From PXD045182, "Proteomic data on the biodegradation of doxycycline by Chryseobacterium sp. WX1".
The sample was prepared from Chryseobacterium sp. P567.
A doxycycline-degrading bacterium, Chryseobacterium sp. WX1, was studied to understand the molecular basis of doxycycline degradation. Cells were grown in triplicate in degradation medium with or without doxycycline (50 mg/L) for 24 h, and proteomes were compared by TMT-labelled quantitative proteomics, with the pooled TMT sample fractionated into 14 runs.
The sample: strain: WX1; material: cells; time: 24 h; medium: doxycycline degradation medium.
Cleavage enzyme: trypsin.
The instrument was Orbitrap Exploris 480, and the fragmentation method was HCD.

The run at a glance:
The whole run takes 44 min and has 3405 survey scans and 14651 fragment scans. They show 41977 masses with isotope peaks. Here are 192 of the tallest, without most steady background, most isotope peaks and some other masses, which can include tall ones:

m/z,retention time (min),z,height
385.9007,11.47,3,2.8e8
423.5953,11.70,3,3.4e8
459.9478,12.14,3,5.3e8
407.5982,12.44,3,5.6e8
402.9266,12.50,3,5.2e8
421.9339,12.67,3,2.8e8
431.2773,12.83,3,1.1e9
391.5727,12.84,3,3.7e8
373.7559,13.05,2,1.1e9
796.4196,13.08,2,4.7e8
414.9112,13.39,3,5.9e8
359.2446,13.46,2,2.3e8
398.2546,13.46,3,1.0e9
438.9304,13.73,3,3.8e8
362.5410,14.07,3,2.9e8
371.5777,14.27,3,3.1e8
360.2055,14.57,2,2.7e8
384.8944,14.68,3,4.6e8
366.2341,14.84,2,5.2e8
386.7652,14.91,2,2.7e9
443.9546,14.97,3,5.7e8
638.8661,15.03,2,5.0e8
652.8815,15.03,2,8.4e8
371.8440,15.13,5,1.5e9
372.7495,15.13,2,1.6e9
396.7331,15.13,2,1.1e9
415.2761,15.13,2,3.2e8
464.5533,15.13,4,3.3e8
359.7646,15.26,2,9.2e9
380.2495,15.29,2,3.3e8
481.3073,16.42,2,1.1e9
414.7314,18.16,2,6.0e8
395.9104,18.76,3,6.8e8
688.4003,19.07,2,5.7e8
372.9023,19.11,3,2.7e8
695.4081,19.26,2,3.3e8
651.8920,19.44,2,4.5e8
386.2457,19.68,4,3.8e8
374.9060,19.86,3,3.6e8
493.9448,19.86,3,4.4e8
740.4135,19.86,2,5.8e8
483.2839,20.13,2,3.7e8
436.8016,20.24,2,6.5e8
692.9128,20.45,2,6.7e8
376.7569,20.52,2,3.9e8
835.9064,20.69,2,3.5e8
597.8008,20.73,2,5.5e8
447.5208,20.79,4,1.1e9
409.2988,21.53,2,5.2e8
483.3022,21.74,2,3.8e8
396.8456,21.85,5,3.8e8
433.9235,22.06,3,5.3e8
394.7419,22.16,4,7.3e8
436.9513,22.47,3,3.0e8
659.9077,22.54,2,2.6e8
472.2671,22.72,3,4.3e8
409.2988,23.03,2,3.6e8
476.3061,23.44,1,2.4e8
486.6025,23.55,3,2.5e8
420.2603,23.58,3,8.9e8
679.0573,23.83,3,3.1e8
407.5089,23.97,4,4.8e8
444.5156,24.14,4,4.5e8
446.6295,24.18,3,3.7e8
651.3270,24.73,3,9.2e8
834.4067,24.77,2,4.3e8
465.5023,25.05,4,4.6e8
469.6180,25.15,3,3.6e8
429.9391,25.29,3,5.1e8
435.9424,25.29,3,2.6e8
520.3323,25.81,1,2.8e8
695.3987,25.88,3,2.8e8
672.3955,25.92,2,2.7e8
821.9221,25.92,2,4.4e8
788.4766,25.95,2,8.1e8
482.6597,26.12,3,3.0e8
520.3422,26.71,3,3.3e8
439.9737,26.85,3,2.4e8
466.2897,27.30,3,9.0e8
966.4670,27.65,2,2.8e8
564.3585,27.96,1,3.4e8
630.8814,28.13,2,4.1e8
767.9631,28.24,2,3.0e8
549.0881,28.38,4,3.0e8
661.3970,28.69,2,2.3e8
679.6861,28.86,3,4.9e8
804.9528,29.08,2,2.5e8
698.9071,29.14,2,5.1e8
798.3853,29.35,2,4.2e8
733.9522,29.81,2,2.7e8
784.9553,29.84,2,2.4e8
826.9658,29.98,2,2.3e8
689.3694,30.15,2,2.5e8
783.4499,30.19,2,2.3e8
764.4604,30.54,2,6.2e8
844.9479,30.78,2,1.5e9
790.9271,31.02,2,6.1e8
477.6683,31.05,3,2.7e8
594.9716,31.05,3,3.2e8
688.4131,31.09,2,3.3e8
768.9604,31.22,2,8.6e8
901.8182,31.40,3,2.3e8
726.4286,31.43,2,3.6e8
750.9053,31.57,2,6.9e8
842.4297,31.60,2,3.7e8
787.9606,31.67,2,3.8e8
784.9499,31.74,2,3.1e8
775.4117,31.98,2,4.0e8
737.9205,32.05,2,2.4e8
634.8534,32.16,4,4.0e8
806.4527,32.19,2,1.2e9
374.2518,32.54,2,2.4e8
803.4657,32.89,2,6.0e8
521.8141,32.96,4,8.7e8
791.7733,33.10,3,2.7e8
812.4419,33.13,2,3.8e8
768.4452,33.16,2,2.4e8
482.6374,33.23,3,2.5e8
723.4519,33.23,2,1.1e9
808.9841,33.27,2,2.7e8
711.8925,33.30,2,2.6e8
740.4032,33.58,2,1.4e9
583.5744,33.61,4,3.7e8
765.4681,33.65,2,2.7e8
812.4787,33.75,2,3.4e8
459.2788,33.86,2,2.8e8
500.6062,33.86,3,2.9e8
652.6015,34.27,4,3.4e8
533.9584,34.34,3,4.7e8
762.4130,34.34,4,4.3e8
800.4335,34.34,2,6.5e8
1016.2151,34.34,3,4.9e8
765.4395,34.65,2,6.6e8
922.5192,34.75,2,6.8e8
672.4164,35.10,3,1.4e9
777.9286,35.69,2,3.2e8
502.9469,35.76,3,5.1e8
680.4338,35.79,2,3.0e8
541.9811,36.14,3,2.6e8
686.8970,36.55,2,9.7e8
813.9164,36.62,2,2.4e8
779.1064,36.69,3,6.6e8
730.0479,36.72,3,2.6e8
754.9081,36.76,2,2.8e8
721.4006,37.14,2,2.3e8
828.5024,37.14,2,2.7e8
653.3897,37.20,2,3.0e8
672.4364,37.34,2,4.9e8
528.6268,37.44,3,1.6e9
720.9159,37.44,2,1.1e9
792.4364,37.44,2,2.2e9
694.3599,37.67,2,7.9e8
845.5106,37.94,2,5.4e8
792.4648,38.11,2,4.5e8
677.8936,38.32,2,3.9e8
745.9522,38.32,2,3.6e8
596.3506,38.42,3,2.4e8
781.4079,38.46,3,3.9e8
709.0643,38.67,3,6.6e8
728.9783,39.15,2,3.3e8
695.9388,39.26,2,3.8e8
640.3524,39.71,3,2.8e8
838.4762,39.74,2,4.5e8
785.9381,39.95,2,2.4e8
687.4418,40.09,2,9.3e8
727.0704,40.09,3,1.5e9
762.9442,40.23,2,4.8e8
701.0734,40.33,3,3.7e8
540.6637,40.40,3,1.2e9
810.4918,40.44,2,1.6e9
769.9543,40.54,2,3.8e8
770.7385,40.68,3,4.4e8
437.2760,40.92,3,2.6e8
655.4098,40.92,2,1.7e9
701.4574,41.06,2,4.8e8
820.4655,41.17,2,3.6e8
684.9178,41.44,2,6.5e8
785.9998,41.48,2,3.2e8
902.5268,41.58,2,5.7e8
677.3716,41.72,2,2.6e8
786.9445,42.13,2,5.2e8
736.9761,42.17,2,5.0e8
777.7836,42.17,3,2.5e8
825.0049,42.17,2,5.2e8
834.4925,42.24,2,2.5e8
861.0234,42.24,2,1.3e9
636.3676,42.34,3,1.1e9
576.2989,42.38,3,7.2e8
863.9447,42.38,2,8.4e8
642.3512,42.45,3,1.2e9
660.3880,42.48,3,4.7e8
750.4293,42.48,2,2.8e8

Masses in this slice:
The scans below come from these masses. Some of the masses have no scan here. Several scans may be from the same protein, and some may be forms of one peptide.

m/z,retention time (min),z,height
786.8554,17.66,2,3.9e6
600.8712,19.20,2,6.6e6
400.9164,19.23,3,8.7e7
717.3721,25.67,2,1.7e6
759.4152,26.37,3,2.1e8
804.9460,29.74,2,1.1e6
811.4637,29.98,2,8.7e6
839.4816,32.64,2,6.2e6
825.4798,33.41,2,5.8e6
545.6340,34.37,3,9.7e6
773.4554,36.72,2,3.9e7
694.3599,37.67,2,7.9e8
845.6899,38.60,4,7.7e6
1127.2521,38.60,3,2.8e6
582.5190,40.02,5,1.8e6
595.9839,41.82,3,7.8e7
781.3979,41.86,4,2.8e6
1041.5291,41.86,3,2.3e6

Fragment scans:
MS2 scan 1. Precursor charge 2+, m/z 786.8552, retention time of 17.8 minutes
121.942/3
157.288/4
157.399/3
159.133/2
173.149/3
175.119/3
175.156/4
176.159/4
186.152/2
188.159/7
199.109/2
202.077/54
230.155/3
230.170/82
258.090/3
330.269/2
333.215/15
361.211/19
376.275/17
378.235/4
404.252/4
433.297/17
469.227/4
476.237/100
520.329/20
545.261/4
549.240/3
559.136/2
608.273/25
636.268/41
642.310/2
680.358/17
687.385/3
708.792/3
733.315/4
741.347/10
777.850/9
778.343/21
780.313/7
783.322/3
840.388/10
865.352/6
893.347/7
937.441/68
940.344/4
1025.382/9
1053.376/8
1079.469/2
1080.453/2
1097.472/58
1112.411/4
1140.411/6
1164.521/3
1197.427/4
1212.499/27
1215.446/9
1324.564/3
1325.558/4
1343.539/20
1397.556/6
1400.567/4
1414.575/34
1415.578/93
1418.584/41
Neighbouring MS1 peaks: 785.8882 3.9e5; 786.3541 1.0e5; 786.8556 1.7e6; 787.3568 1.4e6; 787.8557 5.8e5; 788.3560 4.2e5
Fragment matches: tag ion (230.170) | C(+57.02)P internal (258.090) | a1 (333.215) | b1 (361.211) | y1 (376.275) | y2 (433.297) | y6++ (469.227) | b2 (476.237) | y3 (520.329) | y7++ (549.240) | a3 (608.273) | b3 (636.268) | y4 (680.358) | b4 (733.315) | precursor-H2O++ (777.850) | precursor-NH3++ (778.343) | y5 (840.388) | a5 (865.352) | b5 (893.347) | y6 (937.441) | a6 (1025.382) | b6 (1053.376) | y7-H2O (1079.469) | y7-NH3 (1080.453) | y7 (1097.472) | a7 (1112.411) | b7 (1140.411) | b8 (1197.427) | y8 (1212.499)
Sequence: (+229.16)-MDC(+57.02)PC(+57.02)C(+57.02)SGK(+229.16) (confidence 0.99)
From: YchJ family protein (EU348_13945, A0A411DPC8, Chryseobacterium indologenes) (or a close relative)

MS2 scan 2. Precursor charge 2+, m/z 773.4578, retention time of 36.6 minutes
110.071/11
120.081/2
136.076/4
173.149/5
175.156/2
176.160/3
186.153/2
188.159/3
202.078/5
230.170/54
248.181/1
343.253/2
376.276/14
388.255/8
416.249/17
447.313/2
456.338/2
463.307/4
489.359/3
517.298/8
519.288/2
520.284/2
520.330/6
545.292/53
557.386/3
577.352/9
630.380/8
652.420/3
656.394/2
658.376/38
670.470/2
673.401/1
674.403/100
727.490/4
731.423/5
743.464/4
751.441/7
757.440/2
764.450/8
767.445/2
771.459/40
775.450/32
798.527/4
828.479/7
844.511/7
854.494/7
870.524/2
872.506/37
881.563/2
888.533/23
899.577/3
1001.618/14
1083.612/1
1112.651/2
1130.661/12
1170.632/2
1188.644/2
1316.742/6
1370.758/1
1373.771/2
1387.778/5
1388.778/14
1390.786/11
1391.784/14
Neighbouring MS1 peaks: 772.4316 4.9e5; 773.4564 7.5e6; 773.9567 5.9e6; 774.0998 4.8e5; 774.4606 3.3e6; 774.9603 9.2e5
Fragment matches: tag ion (230.170) | y1 (376.276) | a1 (388.255) | b1 (416.249) | y2 (463.307) | a2 (517.298) | y3 (520.330) | b2 (545.292) | y4 (577.352) | a3 (630.380) | y5-H2O (656.394) | b3 (658.376) | y5 (674.403) | a4 (743.464) | y6-H2O (757.440) | precursor-H2O++ (764.450) | b4 (771.459) | y6 (775.450) | a5 (844.511) | b5-H2O (854.494) | y7-H2O (870.524) | b5 (872.506) | y7 (888.533) | y8 (1001.618) | b8 (1083.612) | y9-H2O (1112.651) | y9 (1130.661) | b9 (1170.632)
Sequence: (+229.16)-WEILTPGGSK(+229.16) (confidence 0.99)
From: Superoxide dismutase (EU348_17635, A0A411DRE6, Chryseobacterium indologenes)

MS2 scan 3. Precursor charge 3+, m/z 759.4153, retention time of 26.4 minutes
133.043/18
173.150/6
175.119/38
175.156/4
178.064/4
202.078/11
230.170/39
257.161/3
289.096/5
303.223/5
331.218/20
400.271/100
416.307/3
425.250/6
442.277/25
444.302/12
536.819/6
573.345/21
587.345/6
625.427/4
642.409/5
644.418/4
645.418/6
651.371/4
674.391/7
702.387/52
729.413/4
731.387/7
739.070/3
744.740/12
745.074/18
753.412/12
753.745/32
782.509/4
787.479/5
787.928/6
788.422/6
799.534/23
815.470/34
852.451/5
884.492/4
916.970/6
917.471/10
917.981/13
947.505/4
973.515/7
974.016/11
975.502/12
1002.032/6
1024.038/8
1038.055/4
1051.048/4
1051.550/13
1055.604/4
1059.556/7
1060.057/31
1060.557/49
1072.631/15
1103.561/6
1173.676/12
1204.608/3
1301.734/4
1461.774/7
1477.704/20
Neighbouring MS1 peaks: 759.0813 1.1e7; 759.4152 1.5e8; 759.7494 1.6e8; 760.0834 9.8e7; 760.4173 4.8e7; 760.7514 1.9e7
Fragment matches: imm(C(cam)) (133.043) | y1 (175.119) | tag ion (230.170) | y2-NH3 (257.161) | C(+57.02)Q internal (289.096) | a1 (303.223) | b1 (331.218) | y5++ (400.271) | a2 (416.307) | y4-NH3 (425.250) | y4 (442.277) | b2 (444.302) | y8++ (536.819) | b3 (573.345) | y9++ (587.345) | K(+229.16)PAV internal (625.427) | y10++ (651.371) | a4 (674.391) | b4 (702.387) | y11++ (731.387) | precursor-H2O+++ (753.412) | precursor-NH3+++ (753.745) | y5-NH3 (782.509) | a5 (787.479) | y12++ (787.928) | y5 (799.534) | b5 (815.470) | y13++ (852.451) | y14++ (916.970) | y14++ M+1 (917.471) | b12++ (917.981) | a6 (947.505) | y15++ (973.515) | y15++ M+1 (974.016) | b6 (975.502) | b14++ (1002.032) | y8-NH3 (1055.604) | y8 (1072.631) | b7 (1103.561) | y9 (1173.676) | b8 (1204.608) | y10 (1301.734) | y11 (1461.774) | b11 (1477.704)
Sequence: (+229.16)-TIEEIC(+57.02)QTGTDK(+229.16)PAVR (confidence 0.99)
From: Superoxide dismutase (EU348_17635, A0A411DRE6, Chryseobacterium indologenes)

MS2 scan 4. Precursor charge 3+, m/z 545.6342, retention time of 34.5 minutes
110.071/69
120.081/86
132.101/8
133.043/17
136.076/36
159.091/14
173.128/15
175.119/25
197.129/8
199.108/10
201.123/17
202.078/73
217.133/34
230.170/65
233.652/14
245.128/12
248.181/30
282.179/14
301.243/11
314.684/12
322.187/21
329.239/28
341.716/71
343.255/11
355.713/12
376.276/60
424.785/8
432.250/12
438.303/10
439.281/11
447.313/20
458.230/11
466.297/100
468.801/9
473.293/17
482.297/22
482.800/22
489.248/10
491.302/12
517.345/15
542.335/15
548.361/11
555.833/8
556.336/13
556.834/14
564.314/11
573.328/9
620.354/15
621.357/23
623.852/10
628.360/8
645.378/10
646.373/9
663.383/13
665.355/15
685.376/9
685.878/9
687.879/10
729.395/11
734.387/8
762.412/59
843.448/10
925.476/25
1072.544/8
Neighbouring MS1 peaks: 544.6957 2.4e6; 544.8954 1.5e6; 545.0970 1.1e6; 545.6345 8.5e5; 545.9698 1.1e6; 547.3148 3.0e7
Fragment matches: imm(H) (110.071) | imm(F) (120.081) | imm(Y) (136.076) | y1 (175.119) | tag ion (230.170) | b2++ (233.652) | b3++ (282.179) | a1 (301.243) | y2 (322.187) | b1 (329.239) | b4++ (355.713) | a2 (438.303) | b2 (466.297) | y4 (564.314) | y5 (665.355) | y6 (762.412) | y7 (925.476) | y8 (1072.544)
Sequence: (+229.16)-VHPFYPTIEFR (confidence 0.99)
From: Putative glutamate--cysteine ligase 2 (EU348_07495, A0A411DKZ7, Chryseobacterium indologenes)

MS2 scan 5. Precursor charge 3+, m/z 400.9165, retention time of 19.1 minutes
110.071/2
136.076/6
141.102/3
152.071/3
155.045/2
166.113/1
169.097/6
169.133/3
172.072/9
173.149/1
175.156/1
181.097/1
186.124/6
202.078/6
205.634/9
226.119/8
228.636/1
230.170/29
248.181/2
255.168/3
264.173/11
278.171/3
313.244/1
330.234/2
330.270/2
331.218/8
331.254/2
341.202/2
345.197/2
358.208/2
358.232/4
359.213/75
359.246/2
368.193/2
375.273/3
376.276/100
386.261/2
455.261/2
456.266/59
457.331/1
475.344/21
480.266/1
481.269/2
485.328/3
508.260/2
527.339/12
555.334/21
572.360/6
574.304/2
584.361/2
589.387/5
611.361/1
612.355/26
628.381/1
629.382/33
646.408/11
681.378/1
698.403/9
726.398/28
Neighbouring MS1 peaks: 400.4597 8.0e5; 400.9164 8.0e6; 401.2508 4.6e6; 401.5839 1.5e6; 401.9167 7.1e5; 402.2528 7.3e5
Fragment matches: GN internal (172.072) | tag ion (230.170) | a1 (331.218) | b1 (359.213) | y1-NH3 (359.246) | PVGN internal (368.193) | y1 (376.276) | b2 (456.266) | y2-H2O (457.331) | y2 (475.344) | a3 (527.339) | b3 (555.334) | y3-NH3 (572.360) | a4 (584.361) | y3 (589.387) | b4 (612.355) | y4-NH3 (629.382) | y4 (646.408) | a5 (698.403) | b5 (726.398)
Sequence: (+229.16)-EPVGNVK(+229.16) (confidence 0.99)
From: Superoxide dismutase (EU348_17635, A0A411DRE6, Chryseobacterium indologenes)

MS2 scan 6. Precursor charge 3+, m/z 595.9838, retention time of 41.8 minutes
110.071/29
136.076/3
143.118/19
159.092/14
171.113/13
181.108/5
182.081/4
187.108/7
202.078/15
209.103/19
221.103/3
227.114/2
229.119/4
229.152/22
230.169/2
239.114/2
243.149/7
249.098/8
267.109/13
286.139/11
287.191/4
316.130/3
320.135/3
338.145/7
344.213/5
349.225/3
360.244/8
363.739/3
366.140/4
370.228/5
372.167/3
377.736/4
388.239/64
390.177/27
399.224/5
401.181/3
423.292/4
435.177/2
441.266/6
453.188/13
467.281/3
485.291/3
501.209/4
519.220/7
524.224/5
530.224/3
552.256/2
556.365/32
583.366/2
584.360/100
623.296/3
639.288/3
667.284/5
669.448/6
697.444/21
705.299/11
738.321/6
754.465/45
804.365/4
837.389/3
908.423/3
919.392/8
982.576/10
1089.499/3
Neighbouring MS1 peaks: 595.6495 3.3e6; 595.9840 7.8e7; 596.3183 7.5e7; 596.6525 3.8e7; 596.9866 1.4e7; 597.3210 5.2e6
Fragment matches: imm(H) (110.071) | imm(Y) (136.076) | LG-CO internal (143.118) | imm(W) (159.092) | LG internal (171.113) | HA-CO internal (181.108) | y1 (182.081) | HA internal (209.103) | LD internal (229.119) | tag ion (230.169) | EH-CO internal (239.114) | EH-H2O internal (249.098) | EH internal (267.109) | GLD internal (286.139) | b1 (287.191) | WE internal (316.130) | EHA-H2O internal (320.135) | EHA internal (338.145) | a2 (360.244) | b2-H2O (370.228) | y3-H2O (372.167) | b2 (388.239) | y3 (390.177) | LGLD internal (399.224) | DVW internal (401.181) | WEH-H2O internal (435.177) | WEH internal (453.188) | b3-H2O (467.281) | b3 (485.291) | y4-H2O (501.209) | y4 (519.220) | WEHA internal (524.224) | DVWE internal (530.224) | VWEH internal (552.256) | a4 (556.365) | b4 (584.360) | a5 (669.448) | b5 (697.444) | y5 (705.299) | b6 (754.465) | y6 (804.365) | y7 (919.392) | b8 (982.576) | y9 (1089.499)
Sequence: (+229.16)-GTPVLGLDVWEHAY (confidence 0.99)
From: Superoxide dismutase (EU348_17635, A0A411DRE6, Chryseobacterium indologenes)

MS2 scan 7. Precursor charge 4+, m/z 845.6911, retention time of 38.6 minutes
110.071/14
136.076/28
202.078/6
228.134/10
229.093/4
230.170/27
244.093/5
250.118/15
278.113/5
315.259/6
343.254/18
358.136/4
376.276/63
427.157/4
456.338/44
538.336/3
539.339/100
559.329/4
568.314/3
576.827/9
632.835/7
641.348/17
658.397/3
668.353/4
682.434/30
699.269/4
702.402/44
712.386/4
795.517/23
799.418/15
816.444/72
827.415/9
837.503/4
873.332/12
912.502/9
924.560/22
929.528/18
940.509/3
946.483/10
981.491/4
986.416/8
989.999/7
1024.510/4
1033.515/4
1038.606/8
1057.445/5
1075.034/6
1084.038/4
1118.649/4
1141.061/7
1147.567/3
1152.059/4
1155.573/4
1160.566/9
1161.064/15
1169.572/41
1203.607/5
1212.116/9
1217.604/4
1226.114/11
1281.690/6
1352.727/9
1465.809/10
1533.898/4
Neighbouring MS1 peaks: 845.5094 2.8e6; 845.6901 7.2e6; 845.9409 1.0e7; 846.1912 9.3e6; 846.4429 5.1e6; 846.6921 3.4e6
Fragment matches: imm(H) (110.071) | imm(Y) (136.076) | IN internal (228.134) | NN internal (229.093) | tag ion (230.170) | EN internal (244.093) | NY-CO internal (250.118) | NY internal (278.113) | a1 (315.259) | b1 (343.254) | ENN internal (358.136) | y1 (376.276) | SSHD internal (427.157) | b2 (456.338) | y2 (539.339) | b4 (682.434) | y3 (702.402) | b5 (795.517) | y4-NH3 (799.418) | y4 (816.444) | y5-NH3 (912.502) | b6 (924.560) | y5 (929.528) | b15++ (946.483) | b16-NH3++ (981.491) | b16++ (989.999) | b17-H2O++ (1024.510) | b17++ (1033.515) | b7 (1038.606) | b18-H2O++ (1075.034) | b18++ (1084.038) | b19++ (1141.061) | b20-H2O++ (1160.566) | b20-NH3++ (1161.064) | b20++ (1169.572) | b21-NH3++ (1217.604) | b21++ (1226.114) | b9 (1281.690) | b10 (1352.727) | b11 (1465.809)
Sequence: (+229.16)-ILPELENNEAISSHDSSTNGLINYYK(+229.16) (confidence 0.99)
From: a variant or close relative of Glucose-6-phosphate isomerase (pgi, A0AAD1DVF8, Chryseobacterium indologenes)

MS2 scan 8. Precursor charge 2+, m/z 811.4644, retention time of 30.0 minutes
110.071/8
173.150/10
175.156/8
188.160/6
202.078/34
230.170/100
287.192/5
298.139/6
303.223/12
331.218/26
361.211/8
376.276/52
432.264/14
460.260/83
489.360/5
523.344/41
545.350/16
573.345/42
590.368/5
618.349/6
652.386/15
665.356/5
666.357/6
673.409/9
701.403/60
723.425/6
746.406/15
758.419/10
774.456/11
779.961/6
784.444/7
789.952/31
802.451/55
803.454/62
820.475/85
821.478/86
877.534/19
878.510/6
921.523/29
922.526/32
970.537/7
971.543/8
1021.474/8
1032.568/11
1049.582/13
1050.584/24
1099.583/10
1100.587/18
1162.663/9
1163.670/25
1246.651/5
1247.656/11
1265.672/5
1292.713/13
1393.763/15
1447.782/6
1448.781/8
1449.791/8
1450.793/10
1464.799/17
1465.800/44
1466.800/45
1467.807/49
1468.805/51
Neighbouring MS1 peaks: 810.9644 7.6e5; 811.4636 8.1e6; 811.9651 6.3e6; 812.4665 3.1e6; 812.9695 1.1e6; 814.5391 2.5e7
Fragment matches: tag ion (230.170) | PAE internal (298.139) | a1 (303.223) | b1 (331.218) | y1 (376.276) | a2 (432.264) | b2 (460.260) | y2 (523.344) | a3 (545.350) | b3 (573.345) | y3 (652.386) | a4 (673.409) | b4 (701.403) | y4 (723.425) | a5 (774.456) | b5-H2O (784.444) | b5 (802.451) | y5-NH3 (803.454) | y5 (820.475) | y5 M+1 (821.478) | y6 (921.523) | y6 M+1 (922.526) | b7 (970.537) | b7 M+1 (971.543) | y7 (1049.582) | b8 (1099.583) | y8 (1162.663) | b9 (1246.651)
Sequence: (+229.16)-TEIQTPAEFK(+229.16) (confidence 0.99)
From: SRPBCC domain-containing protein (EU348_09795, A0A411DM68, Chryseobacterium indologenes)

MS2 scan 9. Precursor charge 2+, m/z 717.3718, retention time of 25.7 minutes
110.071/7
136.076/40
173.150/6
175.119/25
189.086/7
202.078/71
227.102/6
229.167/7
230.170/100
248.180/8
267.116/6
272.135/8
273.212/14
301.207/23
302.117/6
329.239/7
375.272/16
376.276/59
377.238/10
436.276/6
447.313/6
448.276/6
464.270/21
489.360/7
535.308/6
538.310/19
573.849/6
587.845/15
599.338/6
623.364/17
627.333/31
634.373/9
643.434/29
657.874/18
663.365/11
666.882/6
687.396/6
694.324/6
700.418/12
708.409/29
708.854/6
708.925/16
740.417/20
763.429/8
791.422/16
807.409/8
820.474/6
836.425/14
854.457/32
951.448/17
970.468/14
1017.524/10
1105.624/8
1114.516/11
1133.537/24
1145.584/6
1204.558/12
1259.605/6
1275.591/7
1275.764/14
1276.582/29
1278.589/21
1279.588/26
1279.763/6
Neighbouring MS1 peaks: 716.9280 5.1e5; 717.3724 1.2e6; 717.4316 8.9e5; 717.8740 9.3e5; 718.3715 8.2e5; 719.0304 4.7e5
Fragment matches: imm(Y) (136.076) | y1 (175.119) | tag ion (230.170) | y2-NH3 (272.135) | a1 (273.212) | b1 (301.207) | a2 (436.276) | b2 (464.270) | a3 (599.338) | b3 (627.333) | y5 (694.324) | precursor-NH3++ (708.854) | b4 (740.417) | y6 (807.409) | b5 (854.457) | y7 (970.468) | b6 (1017.524) | y8 (1133.537) | b7 (1145.584)
Sequence: (+229.16)-AYYLNYQNR (confidence 0.99)
From: Superoxide dismutase (EU348_17635, A0A411DRE6, Chryseobacterium indologenes)

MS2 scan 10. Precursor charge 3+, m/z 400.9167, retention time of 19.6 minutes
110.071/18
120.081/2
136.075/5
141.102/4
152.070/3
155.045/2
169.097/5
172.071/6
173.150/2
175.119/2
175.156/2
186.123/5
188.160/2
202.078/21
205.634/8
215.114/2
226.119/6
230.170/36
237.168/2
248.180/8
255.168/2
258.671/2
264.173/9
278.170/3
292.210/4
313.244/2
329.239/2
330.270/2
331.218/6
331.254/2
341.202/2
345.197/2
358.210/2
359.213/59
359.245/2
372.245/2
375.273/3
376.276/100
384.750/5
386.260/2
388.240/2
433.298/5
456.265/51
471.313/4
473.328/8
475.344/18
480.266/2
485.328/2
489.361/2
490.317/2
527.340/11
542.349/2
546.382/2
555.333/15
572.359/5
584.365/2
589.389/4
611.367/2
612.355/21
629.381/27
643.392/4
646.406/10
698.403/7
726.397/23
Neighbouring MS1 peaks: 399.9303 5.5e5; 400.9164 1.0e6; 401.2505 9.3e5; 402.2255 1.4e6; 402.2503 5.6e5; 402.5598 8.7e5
The same precursor as scan 5. The peaks in common include scan 5's b2, b3, b4, b5, y1, y2, y3 and y4.
Fragment matches: GN internal (172.071) | tag ion (230.170) | a1 (331.218) | b1 (359.213) | y1-NH3 (359.245) | y1 (376.276) | b2 (456.265) | y2 (475.344) | a3 (527.340) | b3 (555.333) | y3-NH3 (572.359) | a4 (584.365) | y3 (589.389) | b4 (612.355) | y4-NH3 (629.381) | y4 (646.406) | a5 (698.403) | b5 (726.397)
Sequence: (+229.16)-EPVGNVK(+229.16) (confidence 0.99)
From: Superoxide dismutase (EU348_17635, A0A411DRE6, Chryseobacterium indologenes)

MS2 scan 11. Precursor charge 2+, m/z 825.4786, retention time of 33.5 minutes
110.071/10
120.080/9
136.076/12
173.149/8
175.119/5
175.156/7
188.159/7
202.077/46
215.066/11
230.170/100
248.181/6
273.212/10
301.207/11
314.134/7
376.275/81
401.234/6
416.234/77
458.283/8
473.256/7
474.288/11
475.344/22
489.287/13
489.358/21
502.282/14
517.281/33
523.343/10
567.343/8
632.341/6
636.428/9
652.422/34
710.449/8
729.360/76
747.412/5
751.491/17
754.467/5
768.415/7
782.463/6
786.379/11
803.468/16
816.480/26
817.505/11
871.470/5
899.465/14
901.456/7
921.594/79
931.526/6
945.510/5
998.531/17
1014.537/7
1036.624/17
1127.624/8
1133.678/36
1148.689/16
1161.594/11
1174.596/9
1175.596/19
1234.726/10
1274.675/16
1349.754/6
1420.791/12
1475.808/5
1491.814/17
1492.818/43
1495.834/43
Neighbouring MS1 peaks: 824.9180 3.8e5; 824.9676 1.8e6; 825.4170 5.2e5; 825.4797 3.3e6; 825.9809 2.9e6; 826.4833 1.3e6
Fragment matches: imm(F) (120.080) | tag ion (230.170) | y1 (376.275) | b2 (401.234) | a3 (474.288) | b3 (502.282) | y2 (523.343) | y3 (636.428) | precursor-H2O++ (816.480) | b7 (901.456) | b8 (1014.537) | b9 (1127.624) | y8 (1148.689)
Sequence: (+229.16)-GNTPTNSILFK(+229.16) (confidence 0.90)
From: Glucose-6-phosphate isomerase (pgi, A0AAD1DVF8, Chryseobacterium indologenes)

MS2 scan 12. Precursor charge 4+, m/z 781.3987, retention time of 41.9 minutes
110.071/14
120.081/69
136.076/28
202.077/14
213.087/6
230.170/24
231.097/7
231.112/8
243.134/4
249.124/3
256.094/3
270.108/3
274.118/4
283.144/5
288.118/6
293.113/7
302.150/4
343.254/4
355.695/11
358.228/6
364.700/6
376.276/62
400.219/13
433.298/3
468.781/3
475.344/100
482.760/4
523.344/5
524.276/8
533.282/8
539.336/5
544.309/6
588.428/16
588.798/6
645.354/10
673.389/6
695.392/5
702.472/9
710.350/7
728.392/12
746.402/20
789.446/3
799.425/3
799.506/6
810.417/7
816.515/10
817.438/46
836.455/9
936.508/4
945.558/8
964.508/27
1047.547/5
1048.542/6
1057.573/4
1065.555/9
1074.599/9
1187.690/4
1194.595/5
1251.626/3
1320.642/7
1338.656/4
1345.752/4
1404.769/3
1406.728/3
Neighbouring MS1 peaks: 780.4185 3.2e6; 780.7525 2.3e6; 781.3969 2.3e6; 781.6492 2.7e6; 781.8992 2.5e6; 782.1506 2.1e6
Fragment matches: imm(F) (120.081) | imm(Y) (136.076) | TE-H2O internal (213.087) | tag ion (230.170) | TE internal (231.097) | FT-H2O internal (231.112) | LE internal (243.134) | FT internal (249.124) | TEG-H2O internal (270.108) | TEG internal (288.118) | YE internal (293.113) | b1 (358.228) | y1 (376.276) | y2 (475.344) | b2 (544.309) | y3 (588.428) | b3 (645.354) | y4 (702.472) | b4-H2O (728.392) | b4 (746.402) | a5 (789.446) | b5-H2O (799.425) | y5 (816.515) | b5 (817.438) | a6 (936.508) | y6 (945.558) | b6 (964.508) | b7-H2O (1047.547) | b7-H2O M+1 (1048.542) | y7-NH3 (1057.573) | b7 (1065.555) | y7 (1074.599) | y8 (1187.690) | b8 (1194.595) | b9 (1251.626) | b10-H2O (1320.642) | b10 (1338.656) | y10 (1345.752)
Sequence: (+229.16)-QWTTAFTEGSFYEGTLEENNIVK(+229.16) (confidence 0.99)
From: SRPBCC domain-containing protein (EU348_09795, A0A411DM68, Chryseobacterium indologenes)

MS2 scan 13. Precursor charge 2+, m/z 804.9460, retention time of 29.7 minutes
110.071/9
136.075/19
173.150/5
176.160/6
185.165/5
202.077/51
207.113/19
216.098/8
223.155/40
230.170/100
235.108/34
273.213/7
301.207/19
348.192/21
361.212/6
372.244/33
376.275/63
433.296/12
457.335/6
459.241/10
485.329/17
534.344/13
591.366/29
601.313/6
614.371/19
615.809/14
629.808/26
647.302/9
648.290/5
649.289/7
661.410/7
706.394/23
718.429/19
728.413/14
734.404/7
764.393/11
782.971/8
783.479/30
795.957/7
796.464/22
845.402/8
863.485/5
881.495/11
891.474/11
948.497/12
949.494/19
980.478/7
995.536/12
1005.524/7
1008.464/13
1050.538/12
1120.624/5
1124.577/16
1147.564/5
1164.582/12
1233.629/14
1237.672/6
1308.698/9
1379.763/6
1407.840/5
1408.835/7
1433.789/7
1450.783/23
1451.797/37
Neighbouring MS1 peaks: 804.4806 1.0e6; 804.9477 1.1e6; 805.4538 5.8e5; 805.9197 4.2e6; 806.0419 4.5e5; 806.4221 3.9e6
Fragment matches: imm(Y) (136.075) | tag ion (230.170) | a1 (273.213) | b1 (301.207) | b2 (372.244) | y1 (376.275) | a3 (457.335) | b3 (485.329) | b4 (614.371) | y4 (661.410) | y5 (718.429) | b5 (728.413) | y6-H2O (863.485) | y6 (881.495) | b6 (891.474) | b7 (948.497) | y7 (995.536) | b8 (1005.524) | y8 (1124.577) | b10 (1233.629) | y9 (1237.672) | y10 (1308.698)
Sequence: (+229.16)-AAIENYGGLDK(+229.16) (confidence 0.90)
From: Superoxide dismutase (EU348_17635, A0A411DRE6, Chryseobacterium indologenes)

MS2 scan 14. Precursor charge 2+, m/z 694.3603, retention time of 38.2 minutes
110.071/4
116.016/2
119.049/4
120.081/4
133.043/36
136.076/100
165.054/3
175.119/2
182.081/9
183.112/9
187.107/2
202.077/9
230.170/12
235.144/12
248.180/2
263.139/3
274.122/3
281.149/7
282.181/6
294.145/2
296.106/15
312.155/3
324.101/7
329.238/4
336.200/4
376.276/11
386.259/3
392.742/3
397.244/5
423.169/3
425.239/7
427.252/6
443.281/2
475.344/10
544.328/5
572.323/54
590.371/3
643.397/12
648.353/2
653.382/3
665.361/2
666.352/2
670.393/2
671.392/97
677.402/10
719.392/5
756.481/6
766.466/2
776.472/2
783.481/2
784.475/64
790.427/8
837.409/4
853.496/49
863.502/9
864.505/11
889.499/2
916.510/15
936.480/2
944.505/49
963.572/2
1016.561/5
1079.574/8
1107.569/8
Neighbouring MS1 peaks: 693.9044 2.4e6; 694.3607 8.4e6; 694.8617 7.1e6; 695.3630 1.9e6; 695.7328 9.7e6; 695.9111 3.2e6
Fragment matches: imm(C(cam)) (133.043) | imm(Y) (136.076) | y1 (182.081) | tag ion (230.170) | y2-H2O (263.139) | IC(+57.02) internal (274.122) | y2 (281.149) | C(+57.02)Y-CO internal (296.106) | C(+57.02)Y internal (324.101) | b1 (329.238) | b2 (386.259) | C(+57.02)YV internal (423.169) | b3 (443.281) | a4 (544.328) | b4 (572.323) | a5 (643.397) | b5-H2O (653.382) | b5 (671.392) | a6 (756.481) | b6-H2O (766.466) | b6 (784.475) | a7 (916.510) | b7 (944.505) | a8 (1079.574) | b8 (1107.569)
Sequence: (+229.16)-VGGEVIC(+57.02)YVY (confidence 0.99)
From: Small ribosomal subunit protein uS8 (rpsH, A0A1Z3W7J0, Chryseobacterium indologenes)

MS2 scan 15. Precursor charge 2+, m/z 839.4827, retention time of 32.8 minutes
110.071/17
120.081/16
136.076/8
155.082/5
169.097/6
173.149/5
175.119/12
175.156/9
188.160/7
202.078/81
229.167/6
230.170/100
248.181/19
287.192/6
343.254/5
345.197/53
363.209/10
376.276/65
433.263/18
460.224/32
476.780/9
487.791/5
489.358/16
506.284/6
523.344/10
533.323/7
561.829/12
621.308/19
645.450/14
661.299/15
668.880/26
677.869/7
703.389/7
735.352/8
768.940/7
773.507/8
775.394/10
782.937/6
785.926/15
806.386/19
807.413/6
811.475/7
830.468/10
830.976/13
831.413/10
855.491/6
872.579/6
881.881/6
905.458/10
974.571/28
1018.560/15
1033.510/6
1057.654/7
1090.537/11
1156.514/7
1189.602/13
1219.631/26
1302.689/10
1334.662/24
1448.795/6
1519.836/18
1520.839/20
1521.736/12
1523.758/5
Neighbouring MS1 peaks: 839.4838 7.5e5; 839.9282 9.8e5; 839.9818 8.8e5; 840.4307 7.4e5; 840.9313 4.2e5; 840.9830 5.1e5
Fragment matches: imm(F) (120.081) | tag ion (230.170) | y1 (376.276) | y2 (489.358) | b2 (506.284) | b3 (621.308) | y4 (645.450) | b4 (735.352) | y5 (773.507) | b5 (806.386) | precursor-H2O++ (830.468) | precursor-NH3++ (830.976) | y6 (872.579) | b6 (905.458) | b7 (1033.510) | y8 (1057.654) | b8 (1090.537) | b9 (1189.602) | b10 (1302.689)
Sequence: (+229.16)-FEDNAVQGVIK(+229.16) (confidence 0.99)
From: Small ribosomal subunit protein uS8 (rpsH, A0A1Z3W7J0, Chryseobacterium indologenes)

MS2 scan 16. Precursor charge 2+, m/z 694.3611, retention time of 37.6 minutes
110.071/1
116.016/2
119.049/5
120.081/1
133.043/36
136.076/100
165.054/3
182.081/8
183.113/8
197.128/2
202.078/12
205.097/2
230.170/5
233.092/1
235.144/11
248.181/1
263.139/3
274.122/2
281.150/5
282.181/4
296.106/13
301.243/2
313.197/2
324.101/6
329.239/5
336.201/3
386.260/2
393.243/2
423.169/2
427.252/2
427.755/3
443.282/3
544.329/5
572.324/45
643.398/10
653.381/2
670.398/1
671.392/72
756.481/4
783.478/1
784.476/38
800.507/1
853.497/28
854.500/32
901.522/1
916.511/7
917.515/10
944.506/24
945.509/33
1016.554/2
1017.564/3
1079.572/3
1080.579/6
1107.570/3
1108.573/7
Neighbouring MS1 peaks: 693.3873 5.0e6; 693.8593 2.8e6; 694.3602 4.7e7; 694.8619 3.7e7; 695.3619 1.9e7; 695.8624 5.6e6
Same precursor as scan 14. The peaks in common include scan 14's b3, b4, b5, b6, b7, b8, y1 and y2.
Fragment matches: imm(C(cam)) (133.043) | imm(Y) (136.076) | y1 (182.081) | tag ion (230.170) | y2-H2O (263.139) | IC(+57.02) internal (274.122) | y2 (281.150) | C(+57.02)Y-CO internal (296.106) | a1 (301.243) | C(+57.02)Y internal (324.101) | b1 (329.239) | b2 (386.260) | C(+57.02)YV internal (423.169) | b3 (443.282) | a4 (544.329) | b4 (572.324) | a5 (643.398) | b5-H2O (653.381) | b5 (671.392) | a6 (756.481) | b6 (784.476) | a7 (916.511) | b7 (944.506) | a8 (1079.572) | b8 (1107.570)
Sequence: (+229.16)-VGGEVIC(+57.02)YVY (confidence 0.99)
From: Small ribosomal subunit protein uS8 (rpsH, A0A1Z3W7J0, Chryseobacterium indologenes)

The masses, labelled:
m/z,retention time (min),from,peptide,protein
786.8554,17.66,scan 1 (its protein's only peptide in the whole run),(+229.16)-MDC(+57.02)PC(+57.02)C(+57.02)SGK(+229.16),YchJ family protein (A0A411DPC8) (or a close relative) (rests on one peptide)
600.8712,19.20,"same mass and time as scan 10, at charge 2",(+229.16)-EPVGNVK(+229.16),Superoxide dismutase (A0A411DRE6)
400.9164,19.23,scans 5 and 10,(+229.16)-EPVGNVK(+229.16),Superoxide dismutase (A0A411DRE6)
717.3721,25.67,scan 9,(+229.16)-AYYLNYQNR,Superoxide dismutase (A0A411DRE6)
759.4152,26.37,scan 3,(+229.16)-TIEEIC(+57.02)QTGTDK(+229.16)PAVR,Superoxide dismutase (A0A411DRE6)
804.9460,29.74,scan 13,(+229.16)-AAIENYGGLDK(+229.16),Superoxide dismutase (A0A411DRE6)
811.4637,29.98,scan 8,(+229.16)-TEIQTPAEFK(+229.16),SRPBCC domain-containing protein (A0A411DM68)
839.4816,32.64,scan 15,(+229.16)-FEDNAVQGVIK(+229.16),rpsH
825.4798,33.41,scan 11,(+229.16)-GNTPTNSILFK(+229.16),pgi
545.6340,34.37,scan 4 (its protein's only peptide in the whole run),(+229.16)-VHPFYPTIEFR,Putative glutamate--cysteine ligase 2 (A0A411DKZ7) (rests on one peptide)
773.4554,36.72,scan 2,(+229.16)-WEILTPGGSK(+229.16),Superoxide dismutase (A0A411DRE6)
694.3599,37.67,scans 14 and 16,(+229.16)-VGGEVIC(+57.02)YVY,rpsH
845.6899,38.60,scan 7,(+229.16)-ILPELENNEAISSHDSSTNGLINYYK(+229.16),a variant or close relative of pgi
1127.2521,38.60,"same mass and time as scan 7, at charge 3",(+229.16)-ILPELENNEAISSHDSSTNGLINYYK(+229.16),a variant or close relative of pgi
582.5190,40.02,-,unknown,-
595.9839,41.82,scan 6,(+229.16)-GTPVLGLDVWEHAY,Superoxide dismutase (A0A411DRE6)
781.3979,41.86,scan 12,(+229.16)-QWTTAFTEGSFYEGTLEENNIVK(+229.16),SRPBCC domain-containing protein (A0A411DM68)
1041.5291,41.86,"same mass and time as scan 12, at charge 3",(+229.16)-QWTTAFTEGSFYEGTLEENNIVK(+229.16),SRPBCC domain-containing protein (A0A411DM68)

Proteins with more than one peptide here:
- Scans 2, 3, 5, 6, 9, 10 and 13: 6 peptides of Superoxide dismutase (EU348_17635, A0A411DRE6, Chryseobacterium indologenes). These scans cover residues 52-67, 80-107 and 155-175 of its 198 residues.
- Scans 7 and 11: 2 peptides of Glucose-6-phosphate isomerase (pgi, A0AAD1DVF8, Chryseobacterium indologenes) or of its close relatives.
- Scans 8 and 12: 2 peptides of SRPBCC domain-containing protein (EU348_09795, A0A411DM68, Chryseobacterium indologenes). These scans cover residues 29-51 and 111-120 of its 142 residues.
- Scans 14, 15 and 16: 2 peptides of Small ribosomal subunit protein uS8 (rpsH, A0A1Z3W7J0, Chryseobacterium indologenes). These scans cover residues 50-60 and 123-132 of its 132 residues.